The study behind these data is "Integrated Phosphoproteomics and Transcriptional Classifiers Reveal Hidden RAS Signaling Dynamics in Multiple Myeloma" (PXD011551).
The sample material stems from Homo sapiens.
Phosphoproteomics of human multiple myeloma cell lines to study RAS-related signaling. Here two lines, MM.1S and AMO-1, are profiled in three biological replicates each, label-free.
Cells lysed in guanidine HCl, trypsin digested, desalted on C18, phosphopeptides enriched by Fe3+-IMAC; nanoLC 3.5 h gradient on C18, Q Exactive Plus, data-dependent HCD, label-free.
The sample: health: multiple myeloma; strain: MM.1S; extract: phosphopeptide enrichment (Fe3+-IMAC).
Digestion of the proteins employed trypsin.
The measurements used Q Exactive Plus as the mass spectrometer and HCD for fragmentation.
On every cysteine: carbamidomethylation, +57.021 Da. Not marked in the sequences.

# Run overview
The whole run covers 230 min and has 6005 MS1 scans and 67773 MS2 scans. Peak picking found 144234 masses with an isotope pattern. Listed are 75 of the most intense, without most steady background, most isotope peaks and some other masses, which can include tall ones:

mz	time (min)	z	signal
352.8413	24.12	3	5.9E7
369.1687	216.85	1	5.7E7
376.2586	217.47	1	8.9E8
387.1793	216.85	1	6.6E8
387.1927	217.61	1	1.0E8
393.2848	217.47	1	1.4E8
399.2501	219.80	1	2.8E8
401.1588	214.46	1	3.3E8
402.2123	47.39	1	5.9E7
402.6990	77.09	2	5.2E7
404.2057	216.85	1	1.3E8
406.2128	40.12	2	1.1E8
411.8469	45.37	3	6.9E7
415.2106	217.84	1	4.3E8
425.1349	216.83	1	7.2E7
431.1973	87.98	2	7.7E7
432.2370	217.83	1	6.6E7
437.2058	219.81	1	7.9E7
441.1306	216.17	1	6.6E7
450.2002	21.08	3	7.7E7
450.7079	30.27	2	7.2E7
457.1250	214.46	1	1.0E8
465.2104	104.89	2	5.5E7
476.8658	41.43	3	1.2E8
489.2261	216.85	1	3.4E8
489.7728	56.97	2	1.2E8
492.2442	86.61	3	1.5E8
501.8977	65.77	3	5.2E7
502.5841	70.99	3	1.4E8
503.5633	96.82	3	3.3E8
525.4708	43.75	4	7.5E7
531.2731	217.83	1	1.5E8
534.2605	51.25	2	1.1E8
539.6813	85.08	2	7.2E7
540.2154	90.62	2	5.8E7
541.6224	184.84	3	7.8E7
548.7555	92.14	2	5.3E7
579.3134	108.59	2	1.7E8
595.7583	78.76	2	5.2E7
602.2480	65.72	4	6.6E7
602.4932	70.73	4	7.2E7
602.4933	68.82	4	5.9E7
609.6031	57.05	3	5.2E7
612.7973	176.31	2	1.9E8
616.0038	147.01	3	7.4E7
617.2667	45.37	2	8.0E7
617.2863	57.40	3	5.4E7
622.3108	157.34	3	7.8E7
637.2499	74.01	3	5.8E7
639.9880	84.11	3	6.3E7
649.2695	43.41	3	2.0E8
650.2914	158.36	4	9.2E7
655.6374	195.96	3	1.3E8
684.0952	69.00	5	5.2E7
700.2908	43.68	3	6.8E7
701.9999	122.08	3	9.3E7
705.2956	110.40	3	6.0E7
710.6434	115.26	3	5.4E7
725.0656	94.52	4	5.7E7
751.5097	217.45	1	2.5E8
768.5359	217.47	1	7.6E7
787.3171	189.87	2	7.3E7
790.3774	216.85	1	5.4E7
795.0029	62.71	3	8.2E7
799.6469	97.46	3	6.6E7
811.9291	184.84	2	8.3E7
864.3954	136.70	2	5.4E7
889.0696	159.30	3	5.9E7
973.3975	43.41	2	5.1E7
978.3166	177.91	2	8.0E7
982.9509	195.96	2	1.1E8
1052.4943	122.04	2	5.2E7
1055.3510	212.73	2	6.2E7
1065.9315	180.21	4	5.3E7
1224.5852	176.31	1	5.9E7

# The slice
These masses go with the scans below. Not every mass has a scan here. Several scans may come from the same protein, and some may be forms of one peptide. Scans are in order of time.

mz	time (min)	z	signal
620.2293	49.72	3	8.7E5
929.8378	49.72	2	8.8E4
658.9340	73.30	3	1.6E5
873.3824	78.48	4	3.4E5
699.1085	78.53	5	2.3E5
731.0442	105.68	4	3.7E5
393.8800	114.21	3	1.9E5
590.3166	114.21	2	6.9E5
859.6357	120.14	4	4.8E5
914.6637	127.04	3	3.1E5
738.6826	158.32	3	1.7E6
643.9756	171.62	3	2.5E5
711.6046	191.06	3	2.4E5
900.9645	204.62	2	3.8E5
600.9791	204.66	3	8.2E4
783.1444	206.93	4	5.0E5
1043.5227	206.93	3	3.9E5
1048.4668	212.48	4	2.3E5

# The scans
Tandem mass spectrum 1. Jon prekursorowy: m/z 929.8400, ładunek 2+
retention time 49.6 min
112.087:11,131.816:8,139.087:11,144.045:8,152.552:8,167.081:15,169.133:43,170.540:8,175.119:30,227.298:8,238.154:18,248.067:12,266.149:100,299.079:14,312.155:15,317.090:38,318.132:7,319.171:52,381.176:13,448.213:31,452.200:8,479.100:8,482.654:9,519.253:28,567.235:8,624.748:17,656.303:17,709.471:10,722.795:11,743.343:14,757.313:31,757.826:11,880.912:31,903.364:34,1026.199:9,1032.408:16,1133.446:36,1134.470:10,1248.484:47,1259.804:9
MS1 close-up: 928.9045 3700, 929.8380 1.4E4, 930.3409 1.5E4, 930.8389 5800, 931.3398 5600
Labelled peaks:
| m/z | ion |
|---|---|
| 175.119 | y1 +R |
| 319.171 | y3 +GS |
| 448.213 | y4 +E |
| 519.253 | y5 +A |
| 656.303 | y6 +H |
| 743.343 | y7 +S |
| 903.364 | y8 +C |
| 1032.408 | y9 +E |
| 1133.446 | y10 +T |
| 567.235 | y10²⁺ |
| 1248.484 | y11 +D |
| 624.748 | y11²⁺ |
| 248.067 | b2 +CS |
| 757.313 | y14-H3PO4²⁺ |
| 317.090 | b3-H3PO4 |
| 312.155 | PVD internal |
| 112.087 | Imm-R-NH3 |
Rank 1: CSS[Phospho]PVDTECSHAEGSR (firm, 99%)
From: Serine/threonine-protein phosphatase 6 regulatory subunit 2 (PPP6R2, O75170)

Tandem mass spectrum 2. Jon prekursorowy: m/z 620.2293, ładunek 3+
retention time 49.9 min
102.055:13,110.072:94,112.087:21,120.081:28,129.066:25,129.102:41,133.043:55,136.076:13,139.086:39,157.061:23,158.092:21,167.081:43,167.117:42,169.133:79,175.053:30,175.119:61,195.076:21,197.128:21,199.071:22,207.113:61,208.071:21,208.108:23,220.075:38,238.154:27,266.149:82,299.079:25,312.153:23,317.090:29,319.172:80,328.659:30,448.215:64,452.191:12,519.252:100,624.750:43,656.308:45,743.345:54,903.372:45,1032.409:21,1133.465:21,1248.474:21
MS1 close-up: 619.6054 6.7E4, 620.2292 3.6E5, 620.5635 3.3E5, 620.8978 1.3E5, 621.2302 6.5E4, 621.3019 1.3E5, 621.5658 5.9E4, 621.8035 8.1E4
The same neutral mass as scan 1, in a different charge state and at about the same time. Shared peaks include that scan's y4, y5, y6, y7, y8, y9, y10 and y11²⁺.
Labelled peaks:
| m/z | ion |
|---|---|
| 175.119 | y1 +R |
| 319.172 | y3 +GS |
| 448.215 | y4 +E |
| 519.252 | y5 +A |
| 656.308 | y6 +H |
| 328.659 | y6²⁺ |
| 743.345 | y7 +S |
| 903.372 | y8 +C |
| 452.191 | y8²⁺ |
| 1032.409 | y9 +E |
| 1133.465 | y10 +T |
| 624.750 | y11²⁺ +D |
| 158.092 | y1-NH3 |
| 317.090 | b3-H3PO4 |
| 133.043 | a1 |
| 220.075 | a2 |
| 169.133 | PV-CO internal |
| 197.128 | PV internal |
| 312.153 | PVD internal |
| 102.055 | Imm-E |
| 110.072 | Imm-H |
| 112.087 | Imm-R-NH3 |
Rank 1: CSS[Phospho]PVDTECSHAEGSR (fair, 70%); or CS[Phospho]SPVDTECSHAEGSR (speculative, 25%)
Too few site-determining ions to place the modification firmly.
From: Serine/threonine-protein phosphatase 6 regulatory subunit 2 (PPP6R2, O75170)

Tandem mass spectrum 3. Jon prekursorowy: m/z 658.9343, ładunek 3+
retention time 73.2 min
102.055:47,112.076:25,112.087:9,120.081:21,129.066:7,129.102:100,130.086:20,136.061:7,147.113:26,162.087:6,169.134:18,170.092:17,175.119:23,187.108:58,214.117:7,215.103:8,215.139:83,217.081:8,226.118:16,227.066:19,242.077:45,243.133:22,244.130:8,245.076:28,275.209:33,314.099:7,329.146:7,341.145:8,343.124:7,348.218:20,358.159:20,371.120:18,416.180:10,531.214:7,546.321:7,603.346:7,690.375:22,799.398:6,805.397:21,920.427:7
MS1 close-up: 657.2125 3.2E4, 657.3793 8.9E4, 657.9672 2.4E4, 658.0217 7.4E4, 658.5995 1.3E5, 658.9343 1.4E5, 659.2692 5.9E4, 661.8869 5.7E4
Labelled peaks: no assignments
Rank 1: no peptide assigned

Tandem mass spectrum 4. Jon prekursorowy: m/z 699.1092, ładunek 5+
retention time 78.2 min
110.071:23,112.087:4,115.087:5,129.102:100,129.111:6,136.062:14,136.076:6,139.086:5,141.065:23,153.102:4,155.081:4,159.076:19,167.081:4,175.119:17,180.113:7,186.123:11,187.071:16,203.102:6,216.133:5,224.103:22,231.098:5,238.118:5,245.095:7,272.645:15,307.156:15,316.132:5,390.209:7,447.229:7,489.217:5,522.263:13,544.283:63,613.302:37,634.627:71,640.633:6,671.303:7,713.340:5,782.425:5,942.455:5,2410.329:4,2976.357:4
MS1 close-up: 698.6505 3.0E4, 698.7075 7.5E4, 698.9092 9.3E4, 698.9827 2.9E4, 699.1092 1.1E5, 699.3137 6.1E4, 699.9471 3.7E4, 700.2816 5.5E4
Labelled peaks:
| m/z | ion |
|---|---|
| 175.119 | y1 +R |
| 390.209 | y4 +SAG |
| 447.229 | y5 +G |
| 544.283 | y6 +P |
| 272.645 | y6²⁺ |
| 187.071 | b2 +AD |
| 613.302 | y7-H3PO4 |
| 307.156 | y7-H3PO4²⁺ |
| 522.263 | y12-H3PO4²⁺ |
| 671.303 | b7-H3PO4 |
| 159.076 | a2 |
| 155.081 | PG internal |
| 186.123 | GK internal |
| 203.102 | TE-CO internal |
| 216.133 | SK internal |
| 231.098 | TE internal |
| 110.071 | Imm-H |
| 112.087 | Imm-R-NH3 |
Rank 1: ADTEGKS[Phospho]PSHSSSNRPFTPPTSTGGSKS[Phospho]PGSAGR with an M+2 precursor (speculative, 25%); or ADTEGKSPSHSSSNRPFT[Phospho]PPTSTGGSKS[Phospho]PGSAGR with an M+2 precursor (speculative, 10%)
Too few site-determining ions to place the modification firmly.
From: Mediator of RNA polymerase II transcription subunit 1 (MED1, Q15648), if the peptide is right

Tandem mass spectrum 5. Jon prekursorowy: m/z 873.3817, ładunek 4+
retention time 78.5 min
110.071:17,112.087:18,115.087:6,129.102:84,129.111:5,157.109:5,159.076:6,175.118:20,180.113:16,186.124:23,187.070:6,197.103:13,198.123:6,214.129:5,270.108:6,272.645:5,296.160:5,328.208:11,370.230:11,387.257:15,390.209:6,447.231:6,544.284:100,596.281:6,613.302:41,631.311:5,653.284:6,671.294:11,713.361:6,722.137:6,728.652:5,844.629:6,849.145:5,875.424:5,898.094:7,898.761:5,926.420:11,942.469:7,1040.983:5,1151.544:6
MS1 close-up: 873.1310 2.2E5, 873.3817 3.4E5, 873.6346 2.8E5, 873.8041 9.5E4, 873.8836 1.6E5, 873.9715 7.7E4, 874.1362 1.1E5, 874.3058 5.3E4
Labelled peaks:
| m/z | ion |
|---|---|
| 175.118 | y1 +R |
| 390.209 | y4 +SAG |
| 447.231 | y5 +G |
| 544.284 | y6 +P |
| 272.645 | y6²⁺ |
| 187.070 | b2 +AD |
| 157.109 | y1-H2O |
| 214.129 | y2-H2O |
| 613.302 | y7-H3PO4 |
| 942.469 | y11-H3PO4 |
| 713.361 | y16-H3PO4²⁺ |
| 270.108 | b3-H2O |
| 671.294 | b7-H3PO4 |
| 159.076 | a2 |
| 186.124 | GK internal |
| 296.160 | TPP internal |
| 110.071 | Imm-H |
| 112.087 | Imm-R-NH3 |
Rank 1: ADTEGKS[Phospho]PSHSSSNRPFTPPTSTGGSKS[Phospho]PGSAGR with an M+1 precursor (speculative, 30%); or ADTEGKS[Phospho]PSHSSSNRPFTPPTSTGGS[Phospho]KSPGSAGR with an M+1 precursor (speculative, 10%); or ADTEGKSPSHSSSNRPFT[Phospho]PPTSTGGSKS[Phospho]PGSAGR with an M+1 precursor (speculative, 10%)
Too few site-determining ions to place the modification firmly.
From: Mediator of RNA polymerase II transcription subunit 1 (MED1, Q15648), if the peptide is right

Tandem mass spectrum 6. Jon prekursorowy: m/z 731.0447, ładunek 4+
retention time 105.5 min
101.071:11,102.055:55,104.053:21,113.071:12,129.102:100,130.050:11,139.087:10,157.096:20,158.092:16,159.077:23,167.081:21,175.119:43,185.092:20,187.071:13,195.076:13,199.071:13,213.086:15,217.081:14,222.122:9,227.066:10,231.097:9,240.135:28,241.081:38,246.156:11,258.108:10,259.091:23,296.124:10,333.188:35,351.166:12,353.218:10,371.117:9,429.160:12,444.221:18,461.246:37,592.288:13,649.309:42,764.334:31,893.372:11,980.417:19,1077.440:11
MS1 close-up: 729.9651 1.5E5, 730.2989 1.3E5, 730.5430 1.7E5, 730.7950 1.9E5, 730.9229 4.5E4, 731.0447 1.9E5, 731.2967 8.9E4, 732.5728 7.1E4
Labelled peaks:
| m/z | ion |
|---|---|
| 175.119 | y1 +R |
| 246.156 | y2 +A |
| 333.188 | y3 +S |
| 461.246 | y4 +Q |
| 592.288 | y5 +M |
| 649.309 | y6 +G |
| 764.334 | y7 +D |
| 893.372 | y8 +E |
| 980.417 | y9 +S |
| 158.092 | y1-NH3 |
| 444.221 | y4-NH3 |
| 222.122 | y4-H2O²⁺ |
| 240.135 | b2-H2O |
| 353.218 | b3-H2O |
| 102.055 | a1 |
| 157.096 | PS-CO internal |
| 159.077 | TG internal |
| 167.081 | PS-H2O internal |
| 185.092 | PS internal |
| 187.071 | EG internal |
| 199.071 | SE-H2O internal |
| 213.086 | ET-H2O internal |
| 217.081 | SE internal |
| 231.097 | ET internal |
| 241.081 | EE-H2O internal |
| 258.108 | QE internal |
| 259.091 | EE internal |
| 429.160 | PSED internal |
| 101.071 | Imm-Q |
| 104.053 | Imm-M |
Rank 1: EKLQEEGGGSDEEETGS[Phospho]PSEDGMQSAR with an M+2 precursor (tentative, 55%); or EKLQEEGGGS[Phospho]DEEETGSPSEDGMQSAR with an M+2 precursor (speculative, 25%); or EKLQEEGGGSDEEET[Phospho]GSPSEDGMQSAR with an M+2 precursor (speculative, 10%)
Too few site-determining ions to place the modification firmly.
From: Periodic tryptophan protein 1 homolog (PWP1, Q13610)

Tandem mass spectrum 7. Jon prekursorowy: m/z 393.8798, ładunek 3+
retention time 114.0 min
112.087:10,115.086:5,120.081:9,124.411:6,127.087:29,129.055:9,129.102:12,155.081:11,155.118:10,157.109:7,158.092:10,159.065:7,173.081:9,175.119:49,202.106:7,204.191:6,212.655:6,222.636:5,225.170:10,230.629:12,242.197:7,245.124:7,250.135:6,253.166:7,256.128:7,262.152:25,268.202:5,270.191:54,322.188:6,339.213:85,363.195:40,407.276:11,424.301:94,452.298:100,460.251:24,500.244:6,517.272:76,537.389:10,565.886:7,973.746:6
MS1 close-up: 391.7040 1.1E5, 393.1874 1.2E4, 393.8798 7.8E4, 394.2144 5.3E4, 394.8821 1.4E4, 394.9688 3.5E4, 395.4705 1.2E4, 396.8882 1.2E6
Labelled peaks:
| m/z | ion |
|---|---|
| 175.119 | y1 +R |
| 262.152 | y2 +S |
| 363.195 | y3 +T |
| 460.251 | y4 +P |
| 230.629 | y4²⁺ |
| 517.272 | y5 +G |
| 270.191 | b2 +RL |
| 157.109 | y1-H2O |
| 158.092 | y1-NH3 |
| 245.124 | y2-NH3 |
| 500.244 | y5-NH3 |
| 250.135 | y5-H2O²⁺ |
| 253.166 | b2-NH3 |
| 127.087 | b2-NH3²⁺ |
| 339.213 | b3-H3PO4 |
| 452.298 | b4-H3PO4 |
| 242.197 | a2 |
| 155.081 | GP internal |
| 256.128 | GPT internal |
| 112.087 | Imm-R-NH3 |
Rank 1: RLS[Phospho]IIGPTSR (firm, 99%)
From: Mitogen-activated protein kinase kinase kinase 2 (MAP3K2, Q9Y2U5)

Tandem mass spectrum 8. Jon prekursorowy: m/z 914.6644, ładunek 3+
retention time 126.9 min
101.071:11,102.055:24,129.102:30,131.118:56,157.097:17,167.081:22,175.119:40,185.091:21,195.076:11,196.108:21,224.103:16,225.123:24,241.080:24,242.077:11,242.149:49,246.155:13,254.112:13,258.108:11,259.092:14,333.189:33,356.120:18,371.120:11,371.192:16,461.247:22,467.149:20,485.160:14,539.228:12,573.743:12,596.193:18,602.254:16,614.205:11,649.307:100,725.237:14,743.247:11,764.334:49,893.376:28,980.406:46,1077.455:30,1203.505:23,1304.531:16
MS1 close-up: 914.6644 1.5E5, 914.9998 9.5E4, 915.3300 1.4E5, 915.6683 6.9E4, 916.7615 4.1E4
Labelled peaks:
| m/z | ion |
|---|---|
| 175.119 | y1 +R |
| 246.155 | y2 +A |
| 333.189 | y3 +S |
| 461.247 | y4 +Q |
| 649.307 | y6 +GM |
| 764.334 | y7 +D |
| 893.376 | y8 +E |
| 980.406 | y9 +S |
| 1077.455 | y10 +P |
| 242.149 | b2 +LQ |
| 371.192 | b3 +E |
| 573.743 | y11-H3PO4²⁺ |
| 1203.505 | y12-H3PO4 |
| 602.254 | y12-H3PO4²⁺ |
| 225.123 | b2-NH3 |
| 157.097 | PS-CO internal |
| 167.081 | PS-H2O internal |
| 185.091 | PS internal |
| 241.080 | EE-H2O internal |
| 258.108 | QE internal |
| 259.092 | EE internal |
| 101.071 | Imm-Q |
| 102.055 | Imm-E |
Rank 1: LQEEGGGS[Phospho]DEEETGS[Phospho]PSEDGMQSAR (good, 90%); or LQEEGGGSDEEET[Phospho]GS[Phospho]PSEDGMQSAR (speculative, 5%)
Too few site-determining ions to place the modification firmly.
From: Periodic tryptophan protein 1 homolog (PWP1, Q13610)

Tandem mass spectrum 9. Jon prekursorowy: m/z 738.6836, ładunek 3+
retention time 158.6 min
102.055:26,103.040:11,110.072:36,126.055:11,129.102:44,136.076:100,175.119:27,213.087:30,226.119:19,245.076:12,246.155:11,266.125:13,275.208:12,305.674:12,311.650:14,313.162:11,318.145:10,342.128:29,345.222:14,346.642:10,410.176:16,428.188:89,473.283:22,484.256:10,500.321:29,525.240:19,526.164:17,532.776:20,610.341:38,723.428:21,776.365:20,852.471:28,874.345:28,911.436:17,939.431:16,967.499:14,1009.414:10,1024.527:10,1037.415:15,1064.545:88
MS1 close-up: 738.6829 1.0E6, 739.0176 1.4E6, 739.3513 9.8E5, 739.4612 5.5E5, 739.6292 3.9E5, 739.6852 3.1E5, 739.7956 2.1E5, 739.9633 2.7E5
Labelled peaks:
| m/z | ion |
|---|---|
| 175.119 | y1 +R |
| 246.155 | y2 +A |
| 345.222 | y3 +V |
| 473.283 | y4 +Q |
| 610.341 | y5 +H |
| 305.674 | y5²⁺ |
| 723.428 | y6 +L |
| 852.471 | y7 +E |
| 967.499 | y8 +D |
| 484.256 | y8²⁺ |
| 1064.545 | y9 +P |
| 532.776 | y9²⁺ |
| 526.164 | b4 |
| 874.345 | b8 |
| 1037.415 | b9 +Y |
| 428.188 | b4-H3PO4 |
| 525.240 | b5-H3PO4 |
| 311.650 | b6-H3PO4²⁺ |
| 776.365 | b8-H3PO4 |
| 939.431 | b9-H3PO4 |
| 1009.414 | a9 |
| 213.087 | PD internal |
| 245.076 | DE internal |
| 266.125 | HQ internal |
| 318.145 | PGY internal |
| 342.128 | PDE internal |
| 102.055 | Imm-E |
| 110.072 | Imm-H |
| 136.076 | Imm-Y |
Rank 1: DRSS[Phospho]PPPGYIPDELHQVAR (fair, 80%); or DRS[Phospho]SPPPGYIPDELHQVAR (speculative, 20%)
Too few site-determining ions to place the modification firmly.
From: Mitogen-activated protein kinase kinase kinase 2 (MAP3K2, Q9Y2U5)

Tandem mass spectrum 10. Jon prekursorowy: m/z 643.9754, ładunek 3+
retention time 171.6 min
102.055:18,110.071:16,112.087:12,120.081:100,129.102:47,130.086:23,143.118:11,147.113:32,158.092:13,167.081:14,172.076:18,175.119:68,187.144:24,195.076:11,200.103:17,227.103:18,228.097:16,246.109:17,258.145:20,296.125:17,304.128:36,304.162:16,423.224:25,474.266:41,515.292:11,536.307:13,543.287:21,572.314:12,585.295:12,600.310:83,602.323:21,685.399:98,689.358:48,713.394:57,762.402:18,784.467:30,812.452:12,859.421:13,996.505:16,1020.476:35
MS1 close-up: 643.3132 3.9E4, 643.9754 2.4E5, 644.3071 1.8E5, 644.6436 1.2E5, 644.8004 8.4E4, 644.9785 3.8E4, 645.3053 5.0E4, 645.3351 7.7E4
Labelled peaks:
| m/z | ion |
|---|---|
| 175.119 | y1 +R |
| 304.162 | y2 +E |
| 474.266 | y4 +GL |
| 602.323 | y5 +Q |
| 689.358 | y6 +S |
| 543.287 | b5 |
| 600.310 | b6 +G |
| 713.394 | b7 +L |
| 158.092 | y1-NH3 |
| 585.295 | y5-NH3 |
| 1020.476 | y9-H3PO4 |
| 120.081 | b2-NH3²⁺ |
| 996.505 | b10-H3PO4 |
| 515.292 | a5 |
| 572.314 | a6 |
| 685.399 | a7 |
| 258.145 | VGT internal |
| 102.055 | Imm-E |
| 112.087 | Imm-R-NH3 |
Rank 1: RVGTEGLVDS[Phospho]FSQGLER (firm, 98%)
From: Serine/threonine-protein phosphatase 6 regulatory subunit 2 (PPP6R2, O75170)

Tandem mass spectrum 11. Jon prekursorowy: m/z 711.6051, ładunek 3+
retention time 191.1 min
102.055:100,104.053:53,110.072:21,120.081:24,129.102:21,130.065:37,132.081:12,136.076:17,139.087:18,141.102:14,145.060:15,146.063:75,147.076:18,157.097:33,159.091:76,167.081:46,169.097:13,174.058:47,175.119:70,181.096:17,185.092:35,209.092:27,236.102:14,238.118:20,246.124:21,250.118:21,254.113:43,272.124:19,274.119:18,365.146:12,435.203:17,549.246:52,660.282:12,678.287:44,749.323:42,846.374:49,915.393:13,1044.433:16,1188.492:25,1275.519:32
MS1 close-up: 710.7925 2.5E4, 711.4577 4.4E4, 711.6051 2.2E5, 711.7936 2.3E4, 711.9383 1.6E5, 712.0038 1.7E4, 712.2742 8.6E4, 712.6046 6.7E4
Labelled peaks:
| m/z | ion |
|---|---|
| 175.119 | y1 +R |
| 435.203 | y3 +ME |
| 549.246 | y4 +N |
| 678.287 | y5 +E |
| 749.323 | y6 +A |
| 846.374 | y7 +P |
| 174.058 | b1 +[Acetyl]-M |
| 660.282 | y5-H2O |
| 915.393 | y8-H3PO4 |
| 1044.433 | y9-H3PO4 |
| 1188.492 | y11-H3PO4 |
| 1275.519 | y12-H3PO4 |
| 146.063 | a1 |
| 141.102 | PA-CO internal |
| 145.060 | SG internal |
| 157.097 | PS-CO internal |
| 167.081 | PS-H2O internal |
| 169.097 | PA internal |
| 185.092 | PS internal |
| 246.124 | SW-CO internal |
| 254.113 | PSS-H2O internal |
| 272.124 | PSS internal |
| 274.119 | SW internal |
| 102.055 | Imm-E |
| 104.053 | Imm-M |
| 159.091 | Imm-W |
Rank 1: [Acetyl]-MEPSSWSGSES[Phospho]PAENMER (good, 90%); or [Acetyl]-MEPSSWSGS[Phospho]ESPAENMER (speculative, 5%)
Too few site-determining ions to place the modification firmly.
From: Transcriptional enhancer factor TEF-1 (TEAD1, P28347)

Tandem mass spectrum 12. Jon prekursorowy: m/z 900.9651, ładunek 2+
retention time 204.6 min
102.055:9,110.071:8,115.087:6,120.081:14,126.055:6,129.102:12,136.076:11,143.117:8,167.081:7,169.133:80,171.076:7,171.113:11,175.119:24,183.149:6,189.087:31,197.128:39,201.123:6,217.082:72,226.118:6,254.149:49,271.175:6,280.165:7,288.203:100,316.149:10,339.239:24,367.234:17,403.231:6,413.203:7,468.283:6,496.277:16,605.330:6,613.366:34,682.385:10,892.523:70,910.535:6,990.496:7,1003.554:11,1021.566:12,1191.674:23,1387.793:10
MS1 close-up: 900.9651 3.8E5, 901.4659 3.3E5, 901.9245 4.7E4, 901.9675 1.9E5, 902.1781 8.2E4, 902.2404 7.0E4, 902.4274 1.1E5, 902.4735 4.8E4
Labelled peaks:
| m/z | ion |
|---|---|
| 175.119 | y1 +R |
| 288.203 | y2 +L |
| 403.231 | y3 +D |
| 613.366 | y5 +PL |
| 990.496 | y8 +PIS[Phospho] |
| 217.082 | b2 +SE |
| 316.149 | b3 +V |
| 413.203 | b4 +P |
| 682.385 | b7 +VGL |
| 1021.566 | b10 +EPI |
| 271.175 | y2-NH3 |
| 892.523 | y8-H3PO4 |
| 1191.674 | y11-H3PO4 |
| 1387.793 | y13-H3PO4 |
| 1003.554 | b10-H2O |
| 189.087 | a2 |
| 143.117 | GL-CO internal |
| 169.133 | VP-CO internal |
| 171.113 | GL internal |
| 197.128 | VP internal |
| 254.149 | PVG internal |
| 367.234 | PVGL internal |
| 496.277 | PVGLE internal |
| 102.055 | Imm-E |
Rank 1: SEVPVGLEPIS[Phospho]PLDLR (firm, 99%)
From: Histone deacetylase 9 (HDAC9, Q9UKV0)

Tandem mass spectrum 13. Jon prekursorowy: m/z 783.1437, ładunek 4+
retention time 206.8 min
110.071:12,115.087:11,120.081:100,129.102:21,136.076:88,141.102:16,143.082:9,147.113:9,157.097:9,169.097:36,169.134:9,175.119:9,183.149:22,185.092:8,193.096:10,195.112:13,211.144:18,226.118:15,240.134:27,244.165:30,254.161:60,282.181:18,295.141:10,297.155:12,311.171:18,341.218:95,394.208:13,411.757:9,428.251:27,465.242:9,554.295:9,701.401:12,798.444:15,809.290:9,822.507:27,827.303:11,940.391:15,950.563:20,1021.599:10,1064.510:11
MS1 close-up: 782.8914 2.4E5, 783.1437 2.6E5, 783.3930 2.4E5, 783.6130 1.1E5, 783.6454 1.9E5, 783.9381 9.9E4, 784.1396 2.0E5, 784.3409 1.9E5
Labelled peaks:
| m/z | ion |
|---|---|
| 147.113 | y1 +K |
| 244.165 | y2 +P |
| 341.218 | y3 +P |
| 428.251 | y4 +S |
| 822.507 | y8 |
| 411.757 | y8²⁺ |
| 950.563 | y10 +GA |
| 1021.599 | y11 +A |
| 254.161 | b2 +RP |
| 129.102 | y1-H2O |
| 827.303 | b7-H2O |
| 940.391 | b8-H2O |
| 1064.510 | b10-H3PO4 |
| 115.087 | AA-CO internal |
| 141.102 | PA-CO internal |
| 143.082 | AA internal |
| 157.097 | SP-CO internal |
| 169.097 | PA internal |
| 185.092 | SP internal |
| 195.112 | PP internal |
| 226.118 | GAP internal |
| 240.134 | PAA internal |
| 282.181 | PAL internal |
| 297.155 | AGAP internal |
| 311.171 | PAAA internal |
| 120.081 | Imm-F |
| 136.076 | Imm-Y |
Rank 1: RPS[Phospho]YSSSLFGYSPAAATAAAAAGAPALLSPPK with an M+1 precursor (speculative, 30%); or RPSYS[Phospho]SSLFGYSPAAATAAAAAGAPALLSPPK with an M+1 precursor (speculative, 30%); or RPSYSS[Phospho]SLFGYSPAAATAAAAAGAPALLSPPK with an M+1 precursor (speculative, 15%); or RPSYSSS[Phospho]LFGYSPAAATAAAAAGAPALLSPPK with an M+1 precursor (speculative, 5%)
Too few site-determining ions to place the modification firmly.
From: AT-rich interactive domain-containing protein 3B (ARID3B, Q8IVW6)

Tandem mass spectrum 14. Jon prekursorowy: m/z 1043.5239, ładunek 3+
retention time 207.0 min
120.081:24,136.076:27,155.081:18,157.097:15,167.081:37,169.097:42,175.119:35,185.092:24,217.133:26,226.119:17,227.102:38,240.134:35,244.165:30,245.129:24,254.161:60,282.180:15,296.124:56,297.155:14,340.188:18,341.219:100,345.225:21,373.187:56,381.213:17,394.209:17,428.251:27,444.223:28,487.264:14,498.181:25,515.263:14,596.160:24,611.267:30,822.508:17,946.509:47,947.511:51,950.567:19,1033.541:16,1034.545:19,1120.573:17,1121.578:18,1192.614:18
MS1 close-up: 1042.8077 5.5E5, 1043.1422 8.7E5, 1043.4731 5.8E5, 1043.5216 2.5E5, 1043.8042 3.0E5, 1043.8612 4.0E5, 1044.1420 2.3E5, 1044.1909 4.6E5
Labelled peaks:
| m/z | ion |
|---|---|
| 244.165 | y2 +PK |
| 341.219 | y3 +P |
| 428.251 | y4 +S |
| 822.508 | y8 |
| 950.567 | y10 +GA |
| 254.161 | b2 +RP |
| 226.119 | GAP internal |
| 240.134 | PAA internal |
| 282.180 | PAL internal |
| 297.155 | AGAP internal |
| 120.081 | Imm-F |
| 136.076 | Imm-Y |
Rank 1: RPSYSSSLFGYS[Phospho]PAAATAAAAAGAPALLSPPK (speculative, 25%); or RPSYSSSLFGY[Phospho]SPAAATAAAAAGAPALLSPPK (speculative, 15%)
Too few site-determining ions to place the modification firmly.
From: AT-rich interactive domain-containing protein 3B (ARID3B, Q8IVW6), if the peptide is right

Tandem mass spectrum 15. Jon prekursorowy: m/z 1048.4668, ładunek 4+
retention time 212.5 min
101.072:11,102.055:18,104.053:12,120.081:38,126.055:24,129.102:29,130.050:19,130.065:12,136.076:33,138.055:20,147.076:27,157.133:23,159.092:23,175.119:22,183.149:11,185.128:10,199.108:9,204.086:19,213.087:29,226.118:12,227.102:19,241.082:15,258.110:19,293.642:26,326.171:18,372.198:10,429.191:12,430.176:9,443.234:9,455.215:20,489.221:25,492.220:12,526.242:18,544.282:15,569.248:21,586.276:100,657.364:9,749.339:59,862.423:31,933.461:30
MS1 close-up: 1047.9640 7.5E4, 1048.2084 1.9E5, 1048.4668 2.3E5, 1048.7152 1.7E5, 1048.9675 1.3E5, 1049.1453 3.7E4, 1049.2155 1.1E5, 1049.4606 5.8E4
Labelled peaks:
| m/z | ion |
|---|---|
| 175.119 | y1 +R |
| 489.221 | y4 +PCG |
| 586.276 | y5 +P |
| 293.642 | y5²⁺ |
| 749.339 | y6 +Y |
| 862.423 | y7 +I |
| 933.461 | y8 +A |
| 569.248 | y5-NH3 |
| 157.133 | AL-CO internal |
| 185.128 | AL internal |
| 213.087 | PD internal |
| 258.110 | EQ internal |
| 326.171 | PID internal |
| 455.215 | PDIE internal |
| 101.072 | Imm-Q |
| 102.055 | Imm-E |
| 104.053 | Imm-M |
| 120.081 | Imm-F |
| 136.076 | Imm-Y |
| 159.092 | Imm-W |
Rank 1: MSDSADKPIDNDAEGVWS[Phospho]PDIEQSFQEALAIYPPCGR with an M+2 precursor (speculative, 30%); or MSDS[Phospho]ADKPIDNDAEGVWSPDIEQSFQEALAIYPPCGR with an M+2 precursor (speculative, 10%); or MS[Phospho]DSADKPIDNDAEGVWSPDIEQSFQEALAIYPPCGR with an M+2 precursor (speculative, 10%); or MSDSADKPIDNDAEGVWSPDIEQS[Phospho]FQEALAIYPPCGR with an M+2 precursor (speculative, 5%)
Too few site-determining ions to place the modification firmly.
From: Transcriptional enhancer factor TEF-1 (TEAD1, P28347), if the peptide is right

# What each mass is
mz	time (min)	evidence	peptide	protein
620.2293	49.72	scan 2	CSS[Phospho]PVDTECSHAEGSR (site uncertain)	PPP6R2
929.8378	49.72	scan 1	CSS[Phospho]PVDTECSHAEGSR	PPP6R2
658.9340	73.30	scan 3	no label	-
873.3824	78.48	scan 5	ADTEGKS[Phospho]PSHSSSNRPFTPPTSTGGSKS[Phospho]PGSAGR with an M+1 precursor (only a guess)	MED1, if the peptide is right
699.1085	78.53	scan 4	ADTEGKS[Phospho]PSHSSSNRPFTPPTSTGGSKS[Phospho]PGSAGR with an M+2 precursor (only a guess)	MED1, if the peptide is right
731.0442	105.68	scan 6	EKLQEEGGGSDEEETGS[Phospho]PSEDGMQSAR with an M+2 precursor (site uncertain)	PWP1
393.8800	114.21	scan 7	RLS[Phospho]IIGPTSR	MAP3K2
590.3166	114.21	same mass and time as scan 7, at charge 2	RLS[Phospho]IIGPTSR	MAP3K2
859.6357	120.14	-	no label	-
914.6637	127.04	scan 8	LQEEGGGS[Phospho]DEEETGS[Phospho]PSEDGMQSAR (site uncertain)	PWP1
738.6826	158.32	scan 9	DRSS[Phospho]PPPGYIPDELHQVAR (site uncertain)	MAP3K2
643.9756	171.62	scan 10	RVGTEGLVDS[Phospho]FSQGLER	PPP6R2
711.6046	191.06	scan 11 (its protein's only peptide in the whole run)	[Acetyl]-MEPSSWSGSES[Phospho]PAENMER (site uncertain)	TEAD1 (rests on one peptide)
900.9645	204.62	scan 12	SEVPVGLEPIS[Phospho]PLDLR	HDAC9
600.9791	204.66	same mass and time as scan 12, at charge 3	SEVPVGLEPIS[Phospho]PLDLR	HDAC9
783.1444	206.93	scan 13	RPS[Phospho]YSSSLFGYSPAAATAAAAAGAPALLSPPK with an M+1 precursor (site uncertain)	ARID3B
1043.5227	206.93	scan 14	RPSYSSSLFGYS[Phospho]PAAATAAAAAGAPALLSPPK (only a guess)	ARID3B, if the peptide is right
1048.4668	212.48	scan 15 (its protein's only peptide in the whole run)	MSDSADKPIDNDAEGVWS[Phospho]PDIEQSFQEALAIYPPCGR with an M+2 precursor (only a guess)	TEAD1, if the peptide is right (rests on one peptide)

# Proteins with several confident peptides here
- Scans 1, 2 and 10: 2 peptides of Serine/threonine-protein phosphatase 6 regulatory subunit 2 (PPP6R2, O75170). These scans cover residues 280-296 and 769-784 of its 966 residues.
- Scans 6 and 8: 2 peptides of Periodic tryptophan protein 1 homolog (PWP1, Q13610). These scans cover residues 41-67 of its 501 residues.
- Scans 7 and 9: 2 peptides of Mitogen-activated protein kinase kinase kinase 2 (MAP3K2, Q9Y2U5). These scans cover residues 151-179 of its 619 residues.